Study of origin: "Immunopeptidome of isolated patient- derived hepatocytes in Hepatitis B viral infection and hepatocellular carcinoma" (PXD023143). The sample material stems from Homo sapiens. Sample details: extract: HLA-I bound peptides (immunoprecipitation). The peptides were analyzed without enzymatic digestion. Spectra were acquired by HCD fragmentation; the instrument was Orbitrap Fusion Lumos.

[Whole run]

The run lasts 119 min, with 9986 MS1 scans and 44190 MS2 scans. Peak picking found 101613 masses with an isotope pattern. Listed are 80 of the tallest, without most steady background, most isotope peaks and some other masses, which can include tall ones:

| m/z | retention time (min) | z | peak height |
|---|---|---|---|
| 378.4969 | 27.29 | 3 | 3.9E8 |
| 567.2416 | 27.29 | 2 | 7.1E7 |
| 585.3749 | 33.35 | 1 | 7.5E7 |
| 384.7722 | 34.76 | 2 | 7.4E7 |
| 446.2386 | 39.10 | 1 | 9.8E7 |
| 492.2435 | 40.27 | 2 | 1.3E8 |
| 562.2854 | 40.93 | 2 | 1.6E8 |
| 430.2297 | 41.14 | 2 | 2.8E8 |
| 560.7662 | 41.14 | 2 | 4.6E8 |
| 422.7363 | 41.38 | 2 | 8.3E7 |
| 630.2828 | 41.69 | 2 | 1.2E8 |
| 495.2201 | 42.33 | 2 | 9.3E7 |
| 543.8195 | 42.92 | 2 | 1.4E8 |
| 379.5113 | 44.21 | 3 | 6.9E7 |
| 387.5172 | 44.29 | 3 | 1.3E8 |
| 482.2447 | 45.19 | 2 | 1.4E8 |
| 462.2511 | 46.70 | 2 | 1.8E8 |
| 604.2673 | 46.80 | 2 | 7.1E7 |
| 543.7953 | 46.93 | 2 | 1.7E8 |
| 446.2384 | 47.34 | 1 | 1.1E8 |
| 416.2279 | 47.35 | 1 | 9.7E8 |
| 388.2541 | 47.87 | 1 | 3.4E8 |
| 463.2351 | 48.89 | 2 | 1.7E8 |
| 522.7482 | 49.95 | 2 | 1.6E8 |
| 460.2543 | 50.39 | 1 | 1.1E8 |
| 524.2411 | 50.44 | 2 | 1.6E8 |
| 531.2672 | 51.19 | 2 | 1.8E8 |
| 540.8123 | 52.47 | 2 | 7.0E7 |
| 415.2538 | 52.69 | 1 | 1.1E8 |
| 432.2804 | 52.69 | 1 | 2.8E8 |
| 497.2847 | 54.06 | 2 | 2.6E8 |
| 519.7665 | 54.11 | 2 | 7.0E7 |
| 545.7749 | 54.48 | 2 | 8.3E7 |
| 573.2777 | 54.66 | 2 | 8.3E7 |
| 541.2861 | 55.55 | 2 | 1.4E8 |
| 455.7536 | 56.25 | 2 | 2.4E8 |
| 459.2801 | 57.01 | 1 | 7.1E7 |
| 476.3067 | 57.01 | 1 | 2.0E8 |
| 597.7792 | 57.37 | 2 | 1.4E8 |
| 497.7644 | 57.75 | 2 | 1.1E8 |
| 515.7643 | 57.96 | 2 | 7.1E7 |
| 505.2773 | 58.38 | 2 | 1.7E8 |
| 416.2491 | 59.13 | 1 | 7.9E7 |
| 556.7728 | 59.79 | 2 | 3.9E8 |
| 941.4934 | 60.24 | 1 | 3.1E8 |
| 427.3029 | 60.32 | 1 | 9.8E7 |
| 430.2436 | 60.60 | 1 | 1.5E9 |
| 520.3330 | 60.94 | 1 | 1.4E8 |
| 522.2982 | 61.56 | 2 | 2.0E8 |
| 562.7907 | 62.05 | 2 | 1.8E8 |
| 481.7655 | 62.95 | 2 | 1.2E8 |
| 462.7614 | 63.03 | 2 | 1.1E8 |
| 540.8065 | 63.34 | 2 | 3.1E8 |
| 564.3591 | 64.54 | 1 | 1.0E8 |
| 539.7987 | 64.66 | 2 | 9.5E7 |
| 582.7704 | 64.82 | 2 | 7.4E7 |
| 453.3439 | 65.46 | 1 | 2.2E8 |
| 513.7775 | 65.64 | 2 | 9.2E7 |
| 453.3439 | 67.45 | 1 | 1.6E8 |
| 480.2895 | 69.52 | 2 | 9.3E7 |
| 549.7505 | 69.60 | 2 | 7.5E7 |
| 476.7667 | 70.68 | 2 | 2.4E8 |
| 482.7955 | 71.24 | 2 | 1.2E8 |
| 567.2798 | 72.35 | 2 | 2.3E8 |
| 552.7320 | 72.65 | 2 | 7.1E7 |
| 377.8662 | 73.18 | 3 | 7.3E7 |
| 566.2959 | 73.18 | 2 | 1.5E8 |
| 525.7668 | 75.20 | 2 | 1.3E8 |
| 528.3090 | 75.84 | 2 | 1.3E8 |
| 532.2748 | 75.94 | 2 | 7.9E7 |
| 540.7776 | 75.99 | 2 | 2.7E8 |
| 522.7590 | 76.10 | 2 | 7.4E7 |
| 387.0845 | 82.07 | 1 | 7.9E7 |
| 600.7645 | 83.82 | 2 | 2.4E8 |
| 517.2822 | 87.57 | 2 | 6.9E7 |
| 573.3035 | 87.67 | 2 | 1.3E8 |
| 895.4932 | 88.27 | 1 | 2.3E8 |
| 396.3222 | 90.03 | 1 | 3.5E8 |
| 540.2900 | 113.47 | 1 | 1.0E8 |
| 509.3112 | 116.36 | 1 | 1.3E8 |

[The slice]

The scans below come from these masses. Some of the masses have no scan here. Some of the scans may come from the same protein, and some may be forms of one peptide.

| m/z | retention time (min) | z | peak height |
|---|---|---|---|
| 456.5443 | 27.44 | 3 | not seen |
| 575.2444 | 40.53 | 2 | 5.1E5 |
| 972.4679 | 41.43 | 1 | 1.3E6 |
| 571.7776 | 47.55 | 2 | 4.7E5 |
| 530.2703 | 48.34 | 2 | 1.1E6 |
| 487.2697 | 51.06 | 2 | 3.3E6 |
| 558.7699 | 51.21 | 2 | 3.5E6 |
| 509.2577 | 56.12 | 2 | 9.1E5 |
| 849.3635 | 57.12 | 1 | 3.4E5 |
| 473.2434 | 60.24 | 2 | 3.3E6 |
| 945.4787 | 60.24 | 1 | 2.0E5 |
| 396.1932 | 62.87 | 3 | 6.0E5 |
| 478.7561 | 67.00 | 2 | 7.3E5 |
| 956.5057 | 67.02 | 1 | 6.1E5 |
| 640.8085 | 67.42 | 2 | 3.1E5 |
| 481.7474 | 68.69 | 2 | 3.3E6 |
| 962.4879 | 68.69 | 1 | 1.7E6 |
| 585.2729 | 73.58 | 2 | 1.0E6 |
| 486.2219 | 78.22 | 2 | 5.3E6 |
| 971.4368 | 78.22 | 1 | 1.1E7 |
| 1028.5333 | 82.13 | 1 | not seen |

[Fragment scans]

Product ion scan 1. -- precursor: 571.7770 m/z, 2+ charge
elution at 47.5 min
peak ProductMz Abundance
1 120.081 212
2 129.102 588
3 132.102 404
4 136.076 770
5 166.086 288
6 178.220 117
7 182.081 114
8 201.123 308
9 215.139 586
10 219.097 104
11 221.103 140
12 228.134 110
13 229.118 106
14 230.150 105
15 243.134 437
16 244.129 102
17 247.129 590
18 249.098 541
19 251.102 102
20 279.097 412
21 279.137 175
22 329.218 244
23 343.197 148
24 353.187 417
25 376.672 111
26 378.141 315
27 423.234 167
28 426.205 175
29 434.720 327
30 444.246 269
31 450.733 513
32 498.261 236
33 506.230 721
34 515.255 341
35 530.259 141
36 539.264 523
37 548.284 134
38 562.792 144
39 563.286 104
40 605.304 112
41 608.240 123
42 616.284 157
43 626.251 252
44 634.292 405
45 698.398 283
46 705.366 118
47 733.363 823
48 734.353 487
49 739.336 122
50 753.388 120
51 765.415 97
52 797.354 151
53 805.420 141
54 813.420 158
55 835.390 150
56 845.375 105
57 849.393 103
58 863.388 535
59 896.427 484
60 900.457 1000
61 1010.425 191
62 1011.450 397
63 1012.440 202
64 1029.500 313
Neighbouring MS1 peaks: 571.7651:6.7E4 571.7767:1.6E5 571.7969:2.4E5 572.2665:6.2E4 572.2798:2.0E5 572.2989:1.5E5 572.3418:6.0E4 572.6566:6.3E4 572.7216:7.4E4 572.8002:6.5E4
Interpreted peaks: [(132.102, "y1 +I"), (247.129, "y2 +D"), (765.415, "y6"), (249.098, "b2 +[Gln->pyro-Glu]-QH"), (378.141, "b3 +E"), (506.230, "b4 +K"), (634.292, "b5 +Q"), (733.363, "b6 +V"), (896.427, "b7 +Y"), (1011.450, "b8 +D"), (229.118, "y2-18"), (616.284, "b5-18"), (221.103, "a2"), (705.366, "a6"), (136.076, "Imm-Y")]
Match: [Gln->pyro-Glu]-QHEKQVYDI
Confidence: 99%
Probably co-isolated: YRDIGEEM[Oxidation]L (2+), giving y2 279.137, b4 548.284, b5 605.304, b7 863.388, b8 1010.425

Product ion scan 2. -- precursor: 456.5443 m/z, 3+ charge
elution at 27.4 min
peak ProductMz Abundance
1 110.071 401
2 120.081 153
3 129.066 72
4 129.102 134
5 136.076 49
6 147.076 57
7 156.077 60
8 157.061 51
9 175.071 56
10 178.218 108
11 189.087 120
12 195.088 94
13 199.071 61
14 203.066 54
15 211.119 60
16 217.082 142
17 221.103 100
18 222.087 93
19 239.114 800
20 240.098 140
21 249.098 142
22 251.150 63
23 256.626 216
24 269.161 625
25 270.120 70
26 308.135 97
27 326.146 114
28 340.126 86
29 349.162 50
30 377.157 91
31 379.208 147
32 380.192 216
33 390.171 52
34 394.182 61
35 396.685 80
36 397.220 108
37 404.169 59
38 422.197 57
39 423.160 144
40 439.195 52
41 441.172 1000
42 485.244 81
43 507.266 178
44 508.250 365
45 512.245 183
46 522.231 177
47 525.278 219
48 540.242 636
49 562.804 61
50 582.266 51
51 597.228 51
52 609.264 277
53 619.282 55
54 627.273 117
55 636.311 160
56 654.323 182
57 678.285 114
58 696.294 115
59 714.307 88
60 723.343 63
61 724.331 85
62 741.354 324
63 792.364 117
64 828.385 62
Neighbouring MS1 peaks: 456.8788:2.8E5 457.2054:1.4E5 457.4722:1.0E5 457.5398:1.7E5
Interpreted peaks: [(269.161, "y2 +HL"), (397.220, "y3 +Q"), (525.278, "y4 +Q"), (654.323, "y5 +E"), (741.354, "y6 +S"), (828.385, "y7 +S"), (239.114, "b2 +TH"), (326.146, "b3 +S"), (441.172, "b4 +D"), (540.242, "b5 +V"), (627.273, "b6 +S"), (714.307, "b7 +S"), (251.150, "y2-18"), (379.208, "y3-18"), (380.192, "y3-17"), (507.266, "y4-18"), (508.250, "y4-17"), (636.311, "y5-18"), (723.343, "y6-18"), (724.331, "y6-17"), (221.103, "b2-18"), (308.135, "b3-18"), (423.160, "b4-18"), (522.231, "b5-18"), (609.264, "b6-18"), (696.294, "b7-18"), (211.119, "a2"), (512.245, "a5"), (147.076, "internal SS-28"), (157.061, "internal SS-18"), (175.071, "internal SS"), (189.087, "internal SE-28"), (199.071, "internal SE-18"), (203.066, "internal SD"), (217.082, "internal SE"), (340.126, "internal HSD"), (394.182, "internal QQH"), (439.195, "internal HSDV"), (110.071, "Imm-H")]
Match: THSDVSSEQQHL
Confidence: 99%

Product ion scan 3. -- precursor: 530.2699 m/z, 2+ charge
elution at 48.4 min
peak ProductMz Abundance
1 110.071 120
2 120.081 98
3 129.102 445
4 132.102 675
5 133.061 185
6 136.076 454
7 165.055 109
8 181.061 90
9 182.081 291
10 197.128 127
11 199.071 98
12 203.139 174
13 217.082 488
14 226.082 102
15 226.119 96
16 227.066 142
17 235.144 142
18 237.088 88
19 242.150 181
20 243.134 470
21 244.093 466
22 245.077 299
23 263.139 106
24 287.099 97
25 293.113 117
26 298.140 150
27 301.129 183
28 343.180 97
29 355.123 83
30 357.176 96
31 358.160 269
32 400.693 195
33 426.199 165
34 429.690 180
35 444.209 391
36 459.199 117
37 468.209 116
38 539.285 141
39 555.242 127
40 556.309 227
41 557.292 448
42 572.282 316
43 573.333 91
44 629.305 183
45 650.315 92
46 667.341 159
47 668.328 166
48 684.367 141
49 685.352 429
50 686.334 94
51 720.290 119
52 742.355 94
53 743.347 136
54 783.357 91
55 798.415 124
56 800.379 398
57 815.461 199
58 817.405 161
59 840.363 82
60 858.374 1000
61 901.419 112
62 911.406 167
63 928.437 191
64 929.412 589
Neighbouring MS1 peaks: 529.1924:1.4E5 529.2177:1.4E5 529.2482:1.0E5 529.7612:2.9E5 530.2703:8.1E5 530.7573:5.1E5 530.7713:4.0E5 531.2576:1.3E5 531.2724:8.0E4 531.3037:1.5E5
Interpreted peaks: [(132.102, "y1 +L"), (815.461, "y7"), (245.077, "b2 +DE"), (444.209, "b4 +KA"), (557.292, "b5 +L"), (685.352, "b6 +Q"), (343.180, "b6^2"), (800.379, "b7 +D"), (400.693, "b7^2"), (928.437, "b8 +Q"), (242.150, "y2-18"), (243.134, "y2-17"), (357.176, "y3-18"), (358.160, "y3-17"), (227.066, "b2-18"), (426.199, "b4-18"), (539.285, "b5-18"), (667.341, "b6-18"), (668.328, "b6-17"), (783.357, "b7-17"), (911.406, "b8-17"), (217.082, "a2"), (244.093, "internal QD")]
Match: DEKALQDQL
Confidence: 99%
Probably co-isolated: YHSALGGGDAL (2+), giving y2 203.139, b2 301.129, b4 459.199, b5 572.282, b6 629.305, b8 743.347, b9 858.374, b10 929.412

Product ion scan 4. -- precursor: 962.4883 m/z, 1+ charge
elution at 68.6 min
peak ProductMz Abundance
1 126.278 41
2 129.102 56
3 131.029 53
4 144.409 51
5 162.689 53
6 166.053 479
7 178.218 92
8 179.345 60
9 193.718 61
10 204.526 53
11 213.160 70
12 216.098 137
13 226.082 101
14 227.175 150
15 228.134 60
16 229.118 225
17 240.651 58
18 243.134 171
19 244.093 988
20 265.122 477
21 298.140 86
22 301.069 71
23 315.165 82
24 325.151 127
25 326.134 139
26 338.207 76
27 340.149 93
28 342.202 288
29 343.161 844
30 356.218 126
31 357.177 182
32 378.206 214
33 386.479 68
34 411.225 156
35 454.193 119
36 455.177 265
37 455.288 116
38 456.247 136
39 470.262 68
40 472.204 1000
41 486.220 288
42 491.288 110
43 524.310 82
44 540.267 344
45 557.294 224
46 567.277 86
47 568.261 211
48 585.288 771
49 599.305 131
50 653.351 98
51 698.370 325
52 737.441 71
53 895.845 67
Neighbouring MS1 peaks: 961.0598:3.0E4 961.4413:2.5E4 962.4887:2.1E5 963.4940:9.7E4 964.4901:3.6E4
Interpreted peaks: [(166.053, "y1 +M[Oxidation]"), (265.122, "y2 +V"), (378.206, "y3 +L"), (491.288, "y4 +L"), (244.093, "b2 +NE"), (343.161, "b3 +V"), (472.204, "b4 +E"), (585.288, "b5 +L"), (698.370, "b6 +L"), (454.193, "b4-18"), (455.177, "b4-17"), (567.277, "b5-18"), (568.261, "b5-17"), (216.098, "a2"), (315.165, "a3"), (557.294, "a5"), (213.160, "internal LV"), (227.175, "internal LL"), (229.118, "internal EV"), (243.134, "internal EL"), (338.207, "internal ELL-18"), (342.202, "internal VEL"), (356.218, "internal ELL"), (455.288, "internal VELL")]
Match: NEVELLVM[Oxidation]
Confidence: 99%

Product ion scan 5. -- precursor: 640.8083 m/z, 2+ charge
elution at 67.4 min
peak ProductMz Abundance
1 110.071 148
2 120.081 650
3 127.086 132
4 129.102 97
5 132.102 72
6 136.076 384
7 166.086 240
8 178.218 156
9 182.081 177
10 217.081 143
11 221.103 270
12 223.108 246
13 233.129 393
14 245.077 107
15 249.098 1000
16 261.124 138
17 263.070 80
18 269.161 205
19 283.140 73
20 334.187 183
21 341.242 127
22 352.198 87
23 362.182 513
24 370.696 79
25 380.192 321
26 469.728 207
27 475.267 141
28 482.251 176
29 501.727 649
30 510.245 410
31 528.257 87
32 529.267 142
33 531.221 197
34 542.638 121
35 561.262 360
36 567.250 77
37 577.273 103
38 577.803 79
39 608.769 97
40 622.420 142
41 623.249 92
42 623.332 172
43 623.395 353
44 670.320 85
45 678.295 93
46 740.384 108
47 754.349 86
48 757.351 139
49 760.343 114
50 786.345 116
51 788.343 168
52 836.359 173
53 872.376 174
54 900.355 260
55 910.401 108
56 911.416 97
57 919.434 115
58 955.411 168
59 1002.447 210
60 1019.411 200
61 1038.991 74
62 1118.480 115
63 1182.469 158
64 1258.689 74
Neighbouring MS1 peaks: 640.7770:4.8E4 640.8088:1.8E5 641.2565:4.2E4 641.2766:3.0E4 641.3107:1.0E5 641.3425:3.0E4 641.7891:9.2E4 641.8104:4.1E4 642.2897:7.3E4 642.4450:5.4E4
Interpreted peaks: [(132.102, "y1 +L"), (678.295, "y5"), (919.434, "y7 +LQ"), (249.098, "b2 +[Gln->pyro-Glu]-QH"), (362.182, "b3 +I"), (475.267, "b4 +L"), (740.384, "b6 +QH"), (370.696, "b6^2"), (1002.447, "b8 +M[Oxidation]D"), (501.727, "b8^2"), (788.343, "y6-18"), (221.103, "a2"), (334.187, "a3"), (110.071, "Imm-H"), (120.081, "Imm-F")]
Match: [Gln->pyro-Glu]-QHILQHM[Oxidation]DFL
Confidence: 99%

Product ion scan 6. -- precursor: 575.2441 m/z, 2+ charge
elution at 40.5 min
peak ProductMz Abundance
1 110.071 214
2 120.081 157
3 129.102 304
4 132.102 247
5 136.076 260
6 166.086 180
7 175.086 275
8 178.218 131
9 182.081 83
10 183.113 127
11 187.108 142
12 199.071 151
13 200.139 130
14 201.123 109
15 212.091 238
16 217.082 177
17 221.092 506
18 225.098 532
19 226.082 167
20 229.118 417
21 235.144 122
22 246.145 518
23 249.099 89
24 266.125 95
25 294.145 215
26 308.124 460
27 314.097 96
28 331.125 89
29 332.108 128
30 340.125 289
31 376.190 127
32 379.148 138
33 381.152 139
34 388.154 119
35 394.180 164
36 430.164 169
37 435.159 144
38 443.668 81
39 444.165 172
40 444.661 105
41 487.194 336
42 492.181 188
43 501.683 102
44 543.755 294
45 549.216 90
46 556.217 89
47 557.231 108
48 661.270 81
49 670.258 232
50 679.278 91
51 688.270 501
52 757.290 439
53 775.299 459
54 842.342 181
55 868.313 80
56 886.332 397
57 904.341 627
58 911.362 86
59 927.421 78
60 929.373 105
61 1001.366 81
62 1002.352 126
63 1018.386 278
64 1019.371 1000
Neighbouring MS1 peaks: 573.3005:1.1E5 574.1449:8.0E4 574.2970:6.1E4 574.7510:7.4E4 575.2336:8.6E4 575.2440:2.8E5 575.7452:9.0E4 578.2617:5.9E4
Interpreted peaks: [(132.102, "y1 +L"), (246.145, "y2 +N"), (225.098, "b2 +SH"), (340.125, "b3 +D"), (487.194, "b4 +F"), (688.270, "b6 +SN"), (775.299, "b7 +S"), (388.154, "b7^2"), (904.341, "b8 +E"), (1018.386, "b9 +N"), (229.118, "y2-17"), (556.217, "b5-18"), (670.258, "b6-18"), (757.290, "b7-18"), (379.148, "b7-18^2"), (886.332, "b8-18"), (443.668, "b8-18^2"), (444.165, "b8-17^2"), (1001.366, "b9-17"), (199.071, "internal SE-18"), (217.082, "internal SE"), (331.125, "internal NSE"), (110.071, "Imm-H"), (120.081, "Imm-F")]
Match: SHDFSNSENL
Confidence: 99%

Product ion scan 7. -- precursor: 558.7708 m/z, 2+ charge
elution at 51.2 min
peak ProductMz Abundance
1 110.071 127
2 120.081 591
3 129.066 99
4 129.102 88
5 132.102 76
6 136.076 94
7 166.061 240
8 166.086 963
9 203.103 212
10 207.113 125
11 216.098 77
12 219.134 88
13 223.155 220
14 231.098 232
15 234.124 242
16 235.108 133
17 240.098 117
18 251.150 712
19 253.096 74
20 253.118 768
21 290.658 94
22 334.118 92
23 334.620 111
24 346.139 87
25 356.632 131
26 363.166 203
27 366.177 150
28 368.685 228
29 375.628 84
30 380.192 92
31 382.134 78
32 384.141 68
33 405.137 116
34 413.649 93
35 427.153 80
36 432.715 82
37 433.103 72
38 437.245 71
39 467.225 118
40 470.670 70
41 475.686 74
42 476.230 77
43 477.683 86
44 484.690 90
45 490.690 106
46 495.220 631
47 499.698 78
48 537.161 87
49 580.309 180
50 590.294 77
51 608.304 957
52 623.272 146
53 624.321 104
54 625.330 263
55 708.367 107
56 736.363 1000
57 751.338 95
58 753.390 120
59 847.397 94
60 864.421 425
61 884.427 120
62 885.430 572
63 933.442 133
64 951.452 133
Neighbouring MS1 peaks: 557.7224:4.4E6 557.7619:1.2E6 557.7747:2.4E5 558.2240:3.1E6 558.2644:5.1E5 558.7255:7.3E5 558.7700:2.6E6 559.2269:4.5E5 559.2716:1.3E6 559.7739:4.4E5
Interpreted peaks: [(166.086, "y1 +F"), (253.118, "y2 +S"), (251.150, "b2 +IH"), (366.177, "b3 +D"), (495.220, "b4 +E"), (608.304, "b5 +L"), (736.363, "b6 +Q"), (368.685, "b6^2"), (864.421, "b7 +Q"), (432.715, "b7^2"), (951.452, "b8 +S"), (476.230, "b8^2"), (235.108, "y2-18"), (363.166, "y3-18"), (590.294, "b5-18"), (847.397, "b7-17"), (933.442, "b8-18"), (467.225, "b8-18^2"), (223.155, "a2"), (580.309, "a5"), (708.367, "a6"), (216.098, "internal QS"), (382.134, "internal HDE"), (110.071, "Imm-H"), (120.081, "Imm-F")]
Match: IHDELQQSF
Confidence: 99%

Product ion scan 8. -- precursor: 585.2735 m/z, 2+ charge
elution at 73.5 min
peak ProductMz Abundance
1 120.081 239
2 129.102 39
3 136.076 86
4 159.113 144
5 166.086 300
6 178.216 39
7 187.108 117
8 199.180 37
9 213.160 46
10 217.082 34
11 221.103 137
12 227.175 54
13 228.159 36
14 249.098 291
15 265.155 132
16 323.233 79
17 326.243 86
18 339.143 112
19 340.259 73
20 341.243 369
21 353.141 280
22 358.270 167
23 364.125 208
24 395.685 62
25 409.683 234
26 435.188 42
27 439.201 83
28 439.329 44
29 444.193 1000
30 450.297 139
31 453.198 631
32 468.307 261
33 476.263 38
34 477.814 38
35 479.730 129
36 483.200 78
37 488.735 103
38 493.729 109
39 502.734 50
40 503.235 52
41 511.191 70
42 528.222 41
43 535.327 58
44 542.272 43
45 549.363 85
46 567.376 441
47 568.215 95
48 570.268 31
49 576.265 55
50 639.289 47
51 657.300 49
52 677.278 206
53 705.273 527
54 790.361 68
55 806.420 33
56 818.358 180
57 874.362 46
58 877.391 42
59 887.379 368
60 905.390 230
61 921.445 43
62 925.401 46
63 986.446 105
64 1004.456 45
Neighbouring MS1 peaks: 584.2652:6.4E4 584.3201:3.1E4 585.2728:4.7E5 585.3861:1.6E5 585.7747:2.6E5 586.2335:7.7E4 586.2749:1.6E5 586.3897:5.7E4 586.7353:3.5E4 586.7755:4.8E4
Interpreted peaks: [(166.086, "y1 +F"), (265.155, "y2 +V"), (806.420, "y7"), (921.445, "y8 +D"), (249.098, "b2 +[Gln->pyro-Glu]-QH"), (364.125, "b3 +D"), (511.191, "b4 +F"), (568.215, "b5 +G"), (705.273, "b6 +H"), (353.141, "b6^2"), (818.358, "b7 +L"), (409.683, "b7^2"), (905.390, "b8 +S"), (453.198, "b8^2"), (1004.456, "b9 +V"), (502.734, "b9^2"), (887.379, "b8-18"), (444.193, "b8-18^2"), (986.446, "b9-18"), (493.729, "b9-18^2"), (221.103, "a2"), (483.200, "a4"), (677.278, "a6"), (790.361, "a7"), (877.391, "a8"), (576.265, "p-18^2"), (159.113, "internal SV-28"), (187.108, "internal SV"), (120.081, "Imm-F"), (503.235, "b9^2+i")]
Match: [Gln->pyro-Glu]-QHDFGHLSVF
Confidence: 99%

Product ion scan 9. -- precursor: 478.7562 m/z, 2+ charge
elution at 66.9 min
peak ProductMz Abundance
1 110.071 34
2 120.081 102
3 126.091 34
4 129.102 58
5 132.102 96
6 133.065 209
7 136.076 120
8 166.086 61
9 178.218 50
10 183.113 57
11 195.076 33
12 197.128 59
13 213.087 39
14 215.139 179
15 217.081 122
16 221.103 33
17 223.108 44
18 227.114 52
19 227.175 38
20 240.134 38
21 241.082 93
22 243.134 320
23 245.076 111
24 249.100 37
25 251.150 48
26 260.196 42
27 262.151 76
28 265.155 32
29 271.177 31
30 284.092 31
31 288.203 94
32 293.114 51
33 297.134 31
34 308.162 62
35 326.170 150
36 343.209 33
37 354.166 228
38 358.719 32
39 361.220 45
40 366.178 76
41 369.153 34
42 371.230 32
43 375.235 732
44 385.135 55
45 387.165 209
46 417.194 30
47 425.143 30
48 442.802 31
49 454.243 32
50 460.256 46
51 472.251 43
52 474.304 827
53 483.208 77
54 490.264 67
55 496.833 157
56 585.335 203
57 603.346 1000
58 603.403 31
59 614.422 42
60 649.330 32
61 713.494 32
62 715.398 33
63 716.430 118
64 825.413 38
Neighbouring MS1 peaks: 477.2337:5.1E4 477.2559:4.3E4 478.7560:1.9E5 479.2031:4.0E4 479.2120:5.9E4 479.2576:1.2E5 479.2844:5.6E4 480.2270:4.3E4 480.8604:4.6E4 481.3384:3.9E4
Interpreted peaks: [(132.102, "y1 +L"), (288.203, "y2 +R"), (375.235, "y3 +S"), (474.304, "y4 +V"), (603.346, "y5 +E"), (716.430, "y6 +I"), (358.719, "y6^2"), (241.082, "b2 +[Gln->pyro-Glu]-QE"), (354.166, "b3 +I"), (483.208, "b4 +E"), (825.413, "b7 +VSR"), (271.177, "y2-17"), (585.335, "y5-18"), (213.087, "a2"), (326.170, "a3"), (215.139, "internal EI-28"), (243.134, "internal EI"), (343.209, "internal VSR"), (472.251, "internal EVSR")]
Match: [Gln->pyro-Glu]-QEIEVSRL
Confidence: 99%

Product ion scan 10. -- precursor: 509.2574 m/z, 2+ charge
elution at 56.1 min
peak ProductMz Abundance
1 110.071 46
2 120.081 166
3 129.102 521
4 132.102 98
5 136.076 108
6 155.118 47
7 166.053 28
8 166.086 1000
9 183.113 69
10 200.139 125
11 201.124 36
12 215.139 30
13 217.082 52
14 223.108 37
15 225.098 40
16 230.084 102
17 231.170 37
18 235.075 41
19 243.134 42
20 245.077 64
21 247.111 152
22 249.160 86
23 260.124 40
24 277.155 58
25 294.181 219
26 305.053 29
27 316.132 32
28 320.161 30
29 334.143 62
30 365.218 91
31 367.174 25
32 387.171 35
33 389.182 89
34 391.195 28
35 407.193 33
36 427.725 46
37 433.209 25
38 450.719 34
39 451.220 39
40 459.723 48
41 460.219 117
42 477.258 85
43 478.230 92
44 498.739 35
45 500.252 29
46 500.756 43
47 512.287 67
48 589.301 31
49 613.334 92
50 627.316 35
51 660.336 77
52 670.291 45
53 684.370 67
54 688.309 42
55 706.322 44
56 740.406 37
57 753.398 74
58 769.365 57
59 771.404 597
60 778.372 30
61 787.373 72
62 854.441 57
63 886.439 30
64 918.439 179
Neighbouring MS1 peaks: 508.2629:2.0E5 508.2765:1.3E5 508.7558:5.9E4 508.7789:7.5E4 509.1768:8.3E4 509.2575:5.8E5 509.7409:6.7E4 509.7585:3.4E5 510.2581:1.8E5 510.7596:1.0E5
Interpreted peaks: [(166.086, "y1 +F"), (294.181, "y2 +K"), (365.218, "y3 +A"), (512.287, "y4 +F"), (613.334, "y5 +T"), (684.370, "y6 +A"), (771.404, "y7 +S"), (918.439, "y8 +M[Oxidation]"), (459.723, "y8^2"), (247.111, "b2 +VM[Oxidation]"), (334.143, "b3 +S"), (277.155, "y2-17"), (753.398, "y7-18"), (854.441, "y8-64"), (427.725, "y8-64^2"), (450.719, "y8-18^2"), (183.113, "b2-64"), (316.132, "b3-18"), (387.171, "b4-18"), (589.301, "b6-64"), (660.336, "b7-64"), (706.322, "b7-18"), (477.258, "p-64^2"), (500.252, "p-18^2"), (200.139, "internal AK"), (235.075, "internal M[Oxidation]S"), (260.124, "internal SAT"), (320.161, "internal ATF"), (391.195, "internal ATFA"), (407.193, "internal SATF"), (120.081, "Imm-F"), (451.220, "y8-18^2+i")]
Match: VM[Oxidation]SATFAKF
Confidence: 99%

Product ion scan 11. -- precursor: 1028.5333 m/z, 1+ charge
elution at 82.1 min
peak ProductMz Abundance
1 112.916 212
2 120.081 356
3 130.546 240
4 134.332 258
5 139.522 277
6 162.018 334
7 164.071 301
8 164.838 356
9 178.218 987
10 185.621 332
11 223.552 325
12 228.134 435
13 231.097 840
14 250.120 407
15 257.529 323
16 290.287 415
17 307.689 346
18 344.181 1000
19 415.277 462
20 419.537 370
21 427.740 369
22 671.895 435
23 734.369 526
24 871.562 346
Interpreted peaks: [(231.097, "b2 +TE"), (344.181, "b3 +I"), (734.369, "b6 +LNY"), (164.071, "y1-18")]
Match: TEILNYIY
Confidence: 75%

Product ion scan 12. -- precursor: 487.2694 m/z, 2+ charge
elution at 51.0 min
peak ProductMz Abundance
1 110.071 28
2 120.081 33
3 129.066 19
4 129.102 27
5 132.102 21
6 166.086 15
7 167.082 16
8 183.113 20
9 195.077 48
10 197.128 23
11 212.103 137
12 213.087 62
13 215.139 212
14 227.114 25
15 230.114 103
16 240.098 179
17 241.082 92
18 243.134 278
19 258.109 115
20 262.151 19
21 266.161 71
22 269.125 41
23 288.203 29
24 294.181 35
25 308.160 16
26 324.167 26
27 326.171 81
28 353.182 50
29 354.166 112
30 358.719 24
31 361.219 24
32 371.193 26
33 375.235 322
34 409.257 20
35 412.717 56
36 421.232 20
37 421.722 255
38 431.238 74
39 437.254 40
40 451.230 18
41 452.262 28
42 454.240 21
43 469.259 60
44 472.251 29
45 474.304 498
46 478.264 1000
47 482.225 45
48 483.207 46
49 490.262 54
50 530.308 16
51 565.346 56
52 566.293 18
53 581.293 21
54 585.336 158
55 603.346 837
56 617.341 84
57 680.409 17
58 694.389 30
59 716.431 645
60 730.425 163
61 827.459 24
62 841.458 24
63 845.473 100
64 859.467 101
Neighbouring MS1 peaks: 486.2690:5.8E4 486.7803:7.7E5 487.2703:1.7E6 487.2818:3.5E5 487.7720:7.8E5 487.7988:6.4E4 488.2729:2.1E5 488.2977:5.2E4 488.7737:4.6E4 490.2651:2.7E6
Relative to scan 9, the neutral mass is about 17.03 Da heavier. Shared peaks include that scan's y1, y2, y3, y4, y5, y6 and y6^2. Moved by the same mass: that scan's b2 to 258.109, b3 to 371.193.
Interpreted peaks: [(132.102, "y1 +L"), (288.203, "y2 +R"), (375.235, "y3 +S"), (474.304, "y4 +V"), (603.346, "y5 +E"), (716.431, "y6 +I"), (358.719, "y6^2"), (845.473, "y7 +E"), (258.109, "b2 +QE"), (371.193, "b3 +I"), (421.722, "b7^2"), (585.336, "y5-18"), (827.459, "y7-18"), (240.098, "b2-18"), (241.082, "b2-17"), (353.182, "b3-18"), (354.166, "b3-17"), (482.225, "b4-18"), (483.207, "b4-17"), (581.293, "b5-18"), (412.717, "b7-18^2"), (230.114, "a2"), (478.264, "p-18^2"), (472.251, "internal EVSR")]
Match: QEIEVSRL
Confidence: 99%
Probably co-isolated: IEISVHKF (2+), giving y1 166.086, b2 243.134, y2 294.181, y3 431.238, y4 530.308, y5 617.341, y6 730.425, y7 859.467

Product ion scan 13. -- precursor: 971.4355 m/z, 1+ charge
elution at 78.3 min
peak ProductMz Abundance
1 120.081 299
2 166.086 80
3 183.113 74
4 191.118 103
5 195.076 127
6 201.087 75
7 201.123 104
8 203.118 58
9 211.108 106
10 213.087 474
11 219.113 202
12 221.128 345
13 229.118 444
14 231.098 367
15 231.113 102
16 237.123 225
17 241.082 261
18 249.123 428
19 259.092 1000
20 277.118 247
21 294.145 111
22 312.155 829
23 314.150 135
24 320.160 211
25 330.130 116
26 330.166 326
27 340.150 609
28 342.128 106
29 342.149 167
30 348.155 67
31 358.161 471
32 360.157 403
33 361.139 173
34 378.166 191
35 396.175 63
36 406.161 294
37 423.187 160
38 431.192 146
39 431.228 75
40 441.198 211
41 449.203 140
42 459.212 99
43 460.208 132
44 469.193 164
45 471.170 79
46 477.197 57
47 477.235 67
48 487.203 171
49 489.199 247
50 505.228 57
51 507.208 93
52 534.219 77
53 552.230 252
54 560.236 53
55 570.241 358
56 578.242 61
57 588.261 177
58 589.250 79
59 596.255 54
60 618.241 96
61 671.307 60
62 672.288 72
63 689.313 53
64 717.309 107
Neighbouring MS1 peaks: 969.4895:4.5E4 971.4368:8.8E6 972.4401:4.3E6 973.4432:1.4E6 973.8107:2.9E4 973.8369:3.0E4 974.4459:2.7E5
Interpreted peaks: [(166.086, "y1 +F"), (237.123, "y2 +A"), (259.092, "b2 +EE"), (358.161, "b3 +V"), (487.203, "b4 +E"), (219.113, "y2-18"), (469.193, "b4-18"), (570.241, "b5-18"), (717.309, "b6-18"), (231.098, "a2"), (330.166, "a3"), (459.212, "a4"), (320.160, "internal TFA"), (360.157, "internal ETF-18"), (378.166, "internal ETF"), (449.203, "internal ETFA"), (477.235, "internal VETF"), (120.081, "Imm-F")]
Match: EEVETFAF
Confidence: 99%

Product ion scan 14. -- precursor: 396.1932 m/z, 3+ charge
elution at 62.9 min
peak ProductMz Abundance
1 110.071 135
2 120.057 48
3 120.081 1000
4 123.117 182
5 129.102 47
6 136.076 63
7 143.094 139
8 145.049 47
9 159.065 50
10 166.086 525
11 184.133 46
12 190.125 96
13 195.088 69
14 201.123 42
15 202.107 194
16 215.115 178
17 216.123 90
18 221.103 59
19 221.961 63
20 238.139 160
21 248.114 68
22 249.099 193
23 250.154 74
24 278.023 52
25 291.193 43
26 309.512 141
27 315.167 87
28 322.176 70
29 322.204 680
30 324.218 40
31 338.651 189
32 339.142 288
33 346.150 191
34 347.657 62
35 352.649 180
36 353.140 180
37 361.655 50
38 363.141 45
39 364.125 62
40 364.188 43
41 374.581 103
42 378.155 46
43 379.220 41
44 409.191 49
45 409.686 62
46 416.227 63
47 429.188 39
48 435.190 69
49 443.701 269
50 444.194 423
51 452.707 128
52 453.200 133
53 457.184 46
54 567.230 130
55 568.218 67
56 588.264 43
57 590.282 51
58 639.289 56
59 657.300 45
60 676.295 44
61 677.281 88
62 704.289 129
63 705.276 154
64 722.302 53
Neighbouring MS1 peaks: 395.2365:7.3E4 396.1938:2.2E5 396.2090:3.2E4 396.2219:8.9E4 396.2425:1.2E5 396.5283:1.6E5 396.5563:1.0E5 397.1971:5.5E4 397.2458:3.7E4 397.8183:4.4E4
Compared with scan 8, this peptide measures about 17.03 Da heavier. Recurring here: scan 8's y1. Shifted by that mass, divided by the ion's charge: that scan's b6 to 722.302, b6^2 to 361.655.
Interpreted peaks: [(166.086, "y1 +F"), (722.302, "b6"), (361.655, "b6^2"), (248.114, "b2-18"), (249.099, "b2-17"), (363.141, "b3-18"), (364.125, "b3-17"), (567.230, "b5-18"), (568.218, "b5-17"), (704.289, "b6-18"), (705.276, "b6-17"), (352.649, "b6-18^2"), (353.140, "b6-17^2"), (409.191, "b7-18^2"), (409.686, "b7-17^2"), (452.707, "b8-18^2"), (453.200, "b8-17^2"), (195.088, "internal GH"), (201.123, "internal LS"), (457.184, "internal HDFG"), (110.071, "Imm-H"), (120.081, "Imm-F")]
Match: QHDFGHLSVF
Confidence: 60%

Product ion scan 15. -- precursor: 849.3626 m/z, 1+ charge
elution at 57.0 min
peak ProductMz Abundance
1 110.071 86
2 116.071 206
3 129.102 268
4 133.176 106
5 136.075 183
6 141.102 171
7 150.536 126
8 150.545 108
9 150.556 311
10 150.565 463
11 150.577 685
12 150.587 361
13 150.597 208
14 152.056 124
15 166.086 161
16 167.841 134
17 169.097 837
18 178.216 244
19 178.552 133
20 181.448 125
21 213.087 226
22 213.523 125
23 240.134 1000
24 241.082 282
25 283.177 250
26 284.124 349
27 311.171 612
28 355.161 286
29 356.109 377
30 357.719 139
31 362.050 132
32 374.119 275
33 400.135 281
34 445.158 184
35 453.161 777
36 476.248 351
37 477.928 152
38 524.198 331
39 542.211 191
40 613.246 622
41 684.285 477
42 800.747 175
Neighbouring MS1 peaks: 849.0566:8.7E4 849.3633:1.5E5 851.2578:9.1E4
Interpreted peaks: [(166.086, "y1 +F"), (476.248, "y5"), (374.119, "b3 +EED"), (542.211, "b5 +PA"), (613.246, "b6 +A"), (684.285, "b7 +A"), (453.161, "b4-18"), (524.198, "b5-18"), (240.134, "internal PAA"), (284.124, "internal DPA"), (311.171, "internal PAAA"), (355.161, "internal DPAA")]
Match: EEDPAAAF
Confidence: 90%

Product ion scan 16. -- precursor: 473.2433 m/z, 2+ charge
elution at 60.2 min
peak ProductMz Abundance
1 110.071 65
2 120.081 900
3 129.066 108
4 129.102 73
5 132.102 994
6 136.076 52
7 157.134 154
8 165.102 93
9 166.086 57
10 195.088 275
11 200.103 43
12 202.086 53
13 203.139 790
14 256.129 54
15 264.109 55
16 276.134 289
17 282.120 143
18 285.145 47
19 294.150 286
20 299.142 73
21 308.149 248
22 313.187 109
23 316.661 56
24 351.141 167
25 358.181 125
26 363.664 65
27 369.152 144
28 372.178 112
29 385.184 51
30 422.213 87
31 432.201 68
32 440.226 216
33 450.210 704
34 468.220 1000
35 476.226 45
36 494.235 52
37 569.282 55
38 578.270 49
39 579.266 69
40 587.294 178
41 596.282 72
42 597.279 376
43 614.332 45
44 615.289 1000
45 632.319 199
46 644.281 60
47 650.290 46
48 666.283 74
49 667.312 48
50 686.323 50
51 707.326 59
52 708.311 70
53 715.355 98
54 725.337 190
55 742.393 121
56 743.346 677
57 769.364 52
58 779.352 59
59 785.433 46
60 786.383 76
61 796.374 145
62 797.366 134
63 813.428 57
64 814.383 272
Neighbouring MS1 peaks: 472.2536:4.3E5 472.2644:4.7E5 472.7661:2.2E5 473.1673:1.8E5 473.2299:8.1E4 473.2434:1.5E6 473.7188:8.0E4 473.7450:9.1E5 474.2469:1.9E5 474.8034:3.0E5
Interpreted peaks: [(132.102, "y1 +L"), (203.139, "y2 +A"), (195.088, "b2 +GH"), (282.120, "b3 +S"), (369.152, "b4 +S"), (468.220, "b5 +V"), (615.289, "b6 +F"), (308.149, "b6^2"), (743.346, "b7 +Q"), (372.178, "b7^2"), (814.383, "b8 +A"), (313.187, "y3-18"), (264.109, "b3-18"), (351.141, "b4-18"), (450.210, "b5-18"), (597.279, "b6-18"), (299.142, "b6-18^2"), (725.337, "b7-18"), (363.664, "b7-17^2"), (796.374, "b8-18"), (797.366, "b8-17"), (440.226, "a5"), (587.294, "a6"), (715.355, "a7"), (200.103, "internal QA"), (276.134, "internal FQ"), (110.071, "Imm-H"), (120.081, "Imm-F")]
Match: GHSSVFQAL
Confidence: 99%

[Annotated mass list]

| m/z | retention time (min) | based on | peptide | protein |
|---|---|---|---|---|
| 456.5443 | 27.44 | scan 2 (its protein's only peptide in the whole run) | THSDVSSEQQHL | NR3C1 (rests on one peptide) |
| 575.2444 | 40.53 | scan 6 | SHDFSNSENL | PARP12 |
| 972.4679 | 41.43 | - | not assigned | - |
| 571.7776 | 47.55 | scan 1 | [Gln->pyro-Glu]-QHEKQVYDI | AGPS |
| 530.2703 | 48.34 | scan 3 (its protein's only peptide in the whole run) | DEKALQDQL | AGT (rests on one peptide) |
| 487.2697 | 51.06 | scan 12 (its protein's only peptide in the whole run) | QEIEVSRL | PLG (or a close relative) (rests on one peptide) |
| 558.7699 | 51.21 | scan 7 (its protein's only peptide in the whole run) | IHDELQQSF | PRIM1 (rests on one peptide) |
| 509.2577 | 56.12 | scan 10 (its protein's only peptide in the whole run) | VM[Oxidation]SATFAKF | DYNC1I2 (rests on one peptide) |
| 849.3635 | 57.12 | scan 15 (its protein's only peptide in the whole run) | EEDPAAAF | CLTA (or a close relative) (rests on one peptide) |
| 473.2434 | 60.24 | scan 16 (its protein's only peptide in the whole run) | GHSSVFQAL | SLC39A11 (rests on one peptide) |
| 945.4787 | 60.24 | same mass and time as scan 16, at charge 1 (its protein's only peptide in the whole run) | GHSSVFQAL | SLC39A11 (rests on one peptide) |
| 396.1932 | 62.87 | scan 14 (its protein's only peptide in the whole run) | QHDFGHLSVF (uncertain) | FADS1, if the peptide is right (rests on one peptide) |
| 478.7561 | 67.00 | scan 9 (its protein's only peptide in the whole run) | [Gln->pyro-Glu]-QEIEVSRL | PLG (or a close relative) (rests on one peptide) |
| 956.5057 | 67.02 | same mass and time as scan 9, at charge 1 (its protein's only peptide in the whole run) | [Gln->pyro-Glu]-QEIEVSRL | PLG (or a close relative) (rests on one peptide) |
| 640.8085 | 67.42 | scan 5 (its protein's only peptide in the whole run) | [Gln->pyro-Glu]-QHILQHM[Oxidation]DFL | CYP4F12 (rests on one peptide) |
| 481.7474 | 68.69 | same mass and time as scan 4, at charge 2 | NEVELLVM[Oxidation] | PSMD13 |
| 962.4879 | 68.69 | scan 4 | NEVELLVM[Oxidation] | PSMD13 |
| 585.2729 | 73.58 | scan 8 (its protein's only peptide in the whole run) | [Gln->pyro-Glu]-QHDFGHLSVF | FADS1 (rests on one peptide) |
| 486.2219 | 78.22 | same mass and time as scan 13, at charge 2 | EEVETFAF | HSP90AA1 (or a close relative) |
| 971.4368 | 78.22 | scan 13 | EEVETFAF | HSP90AA1 (or a close relative) |
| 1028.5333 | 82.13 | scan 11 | TEILNYIY (uncertain) | - |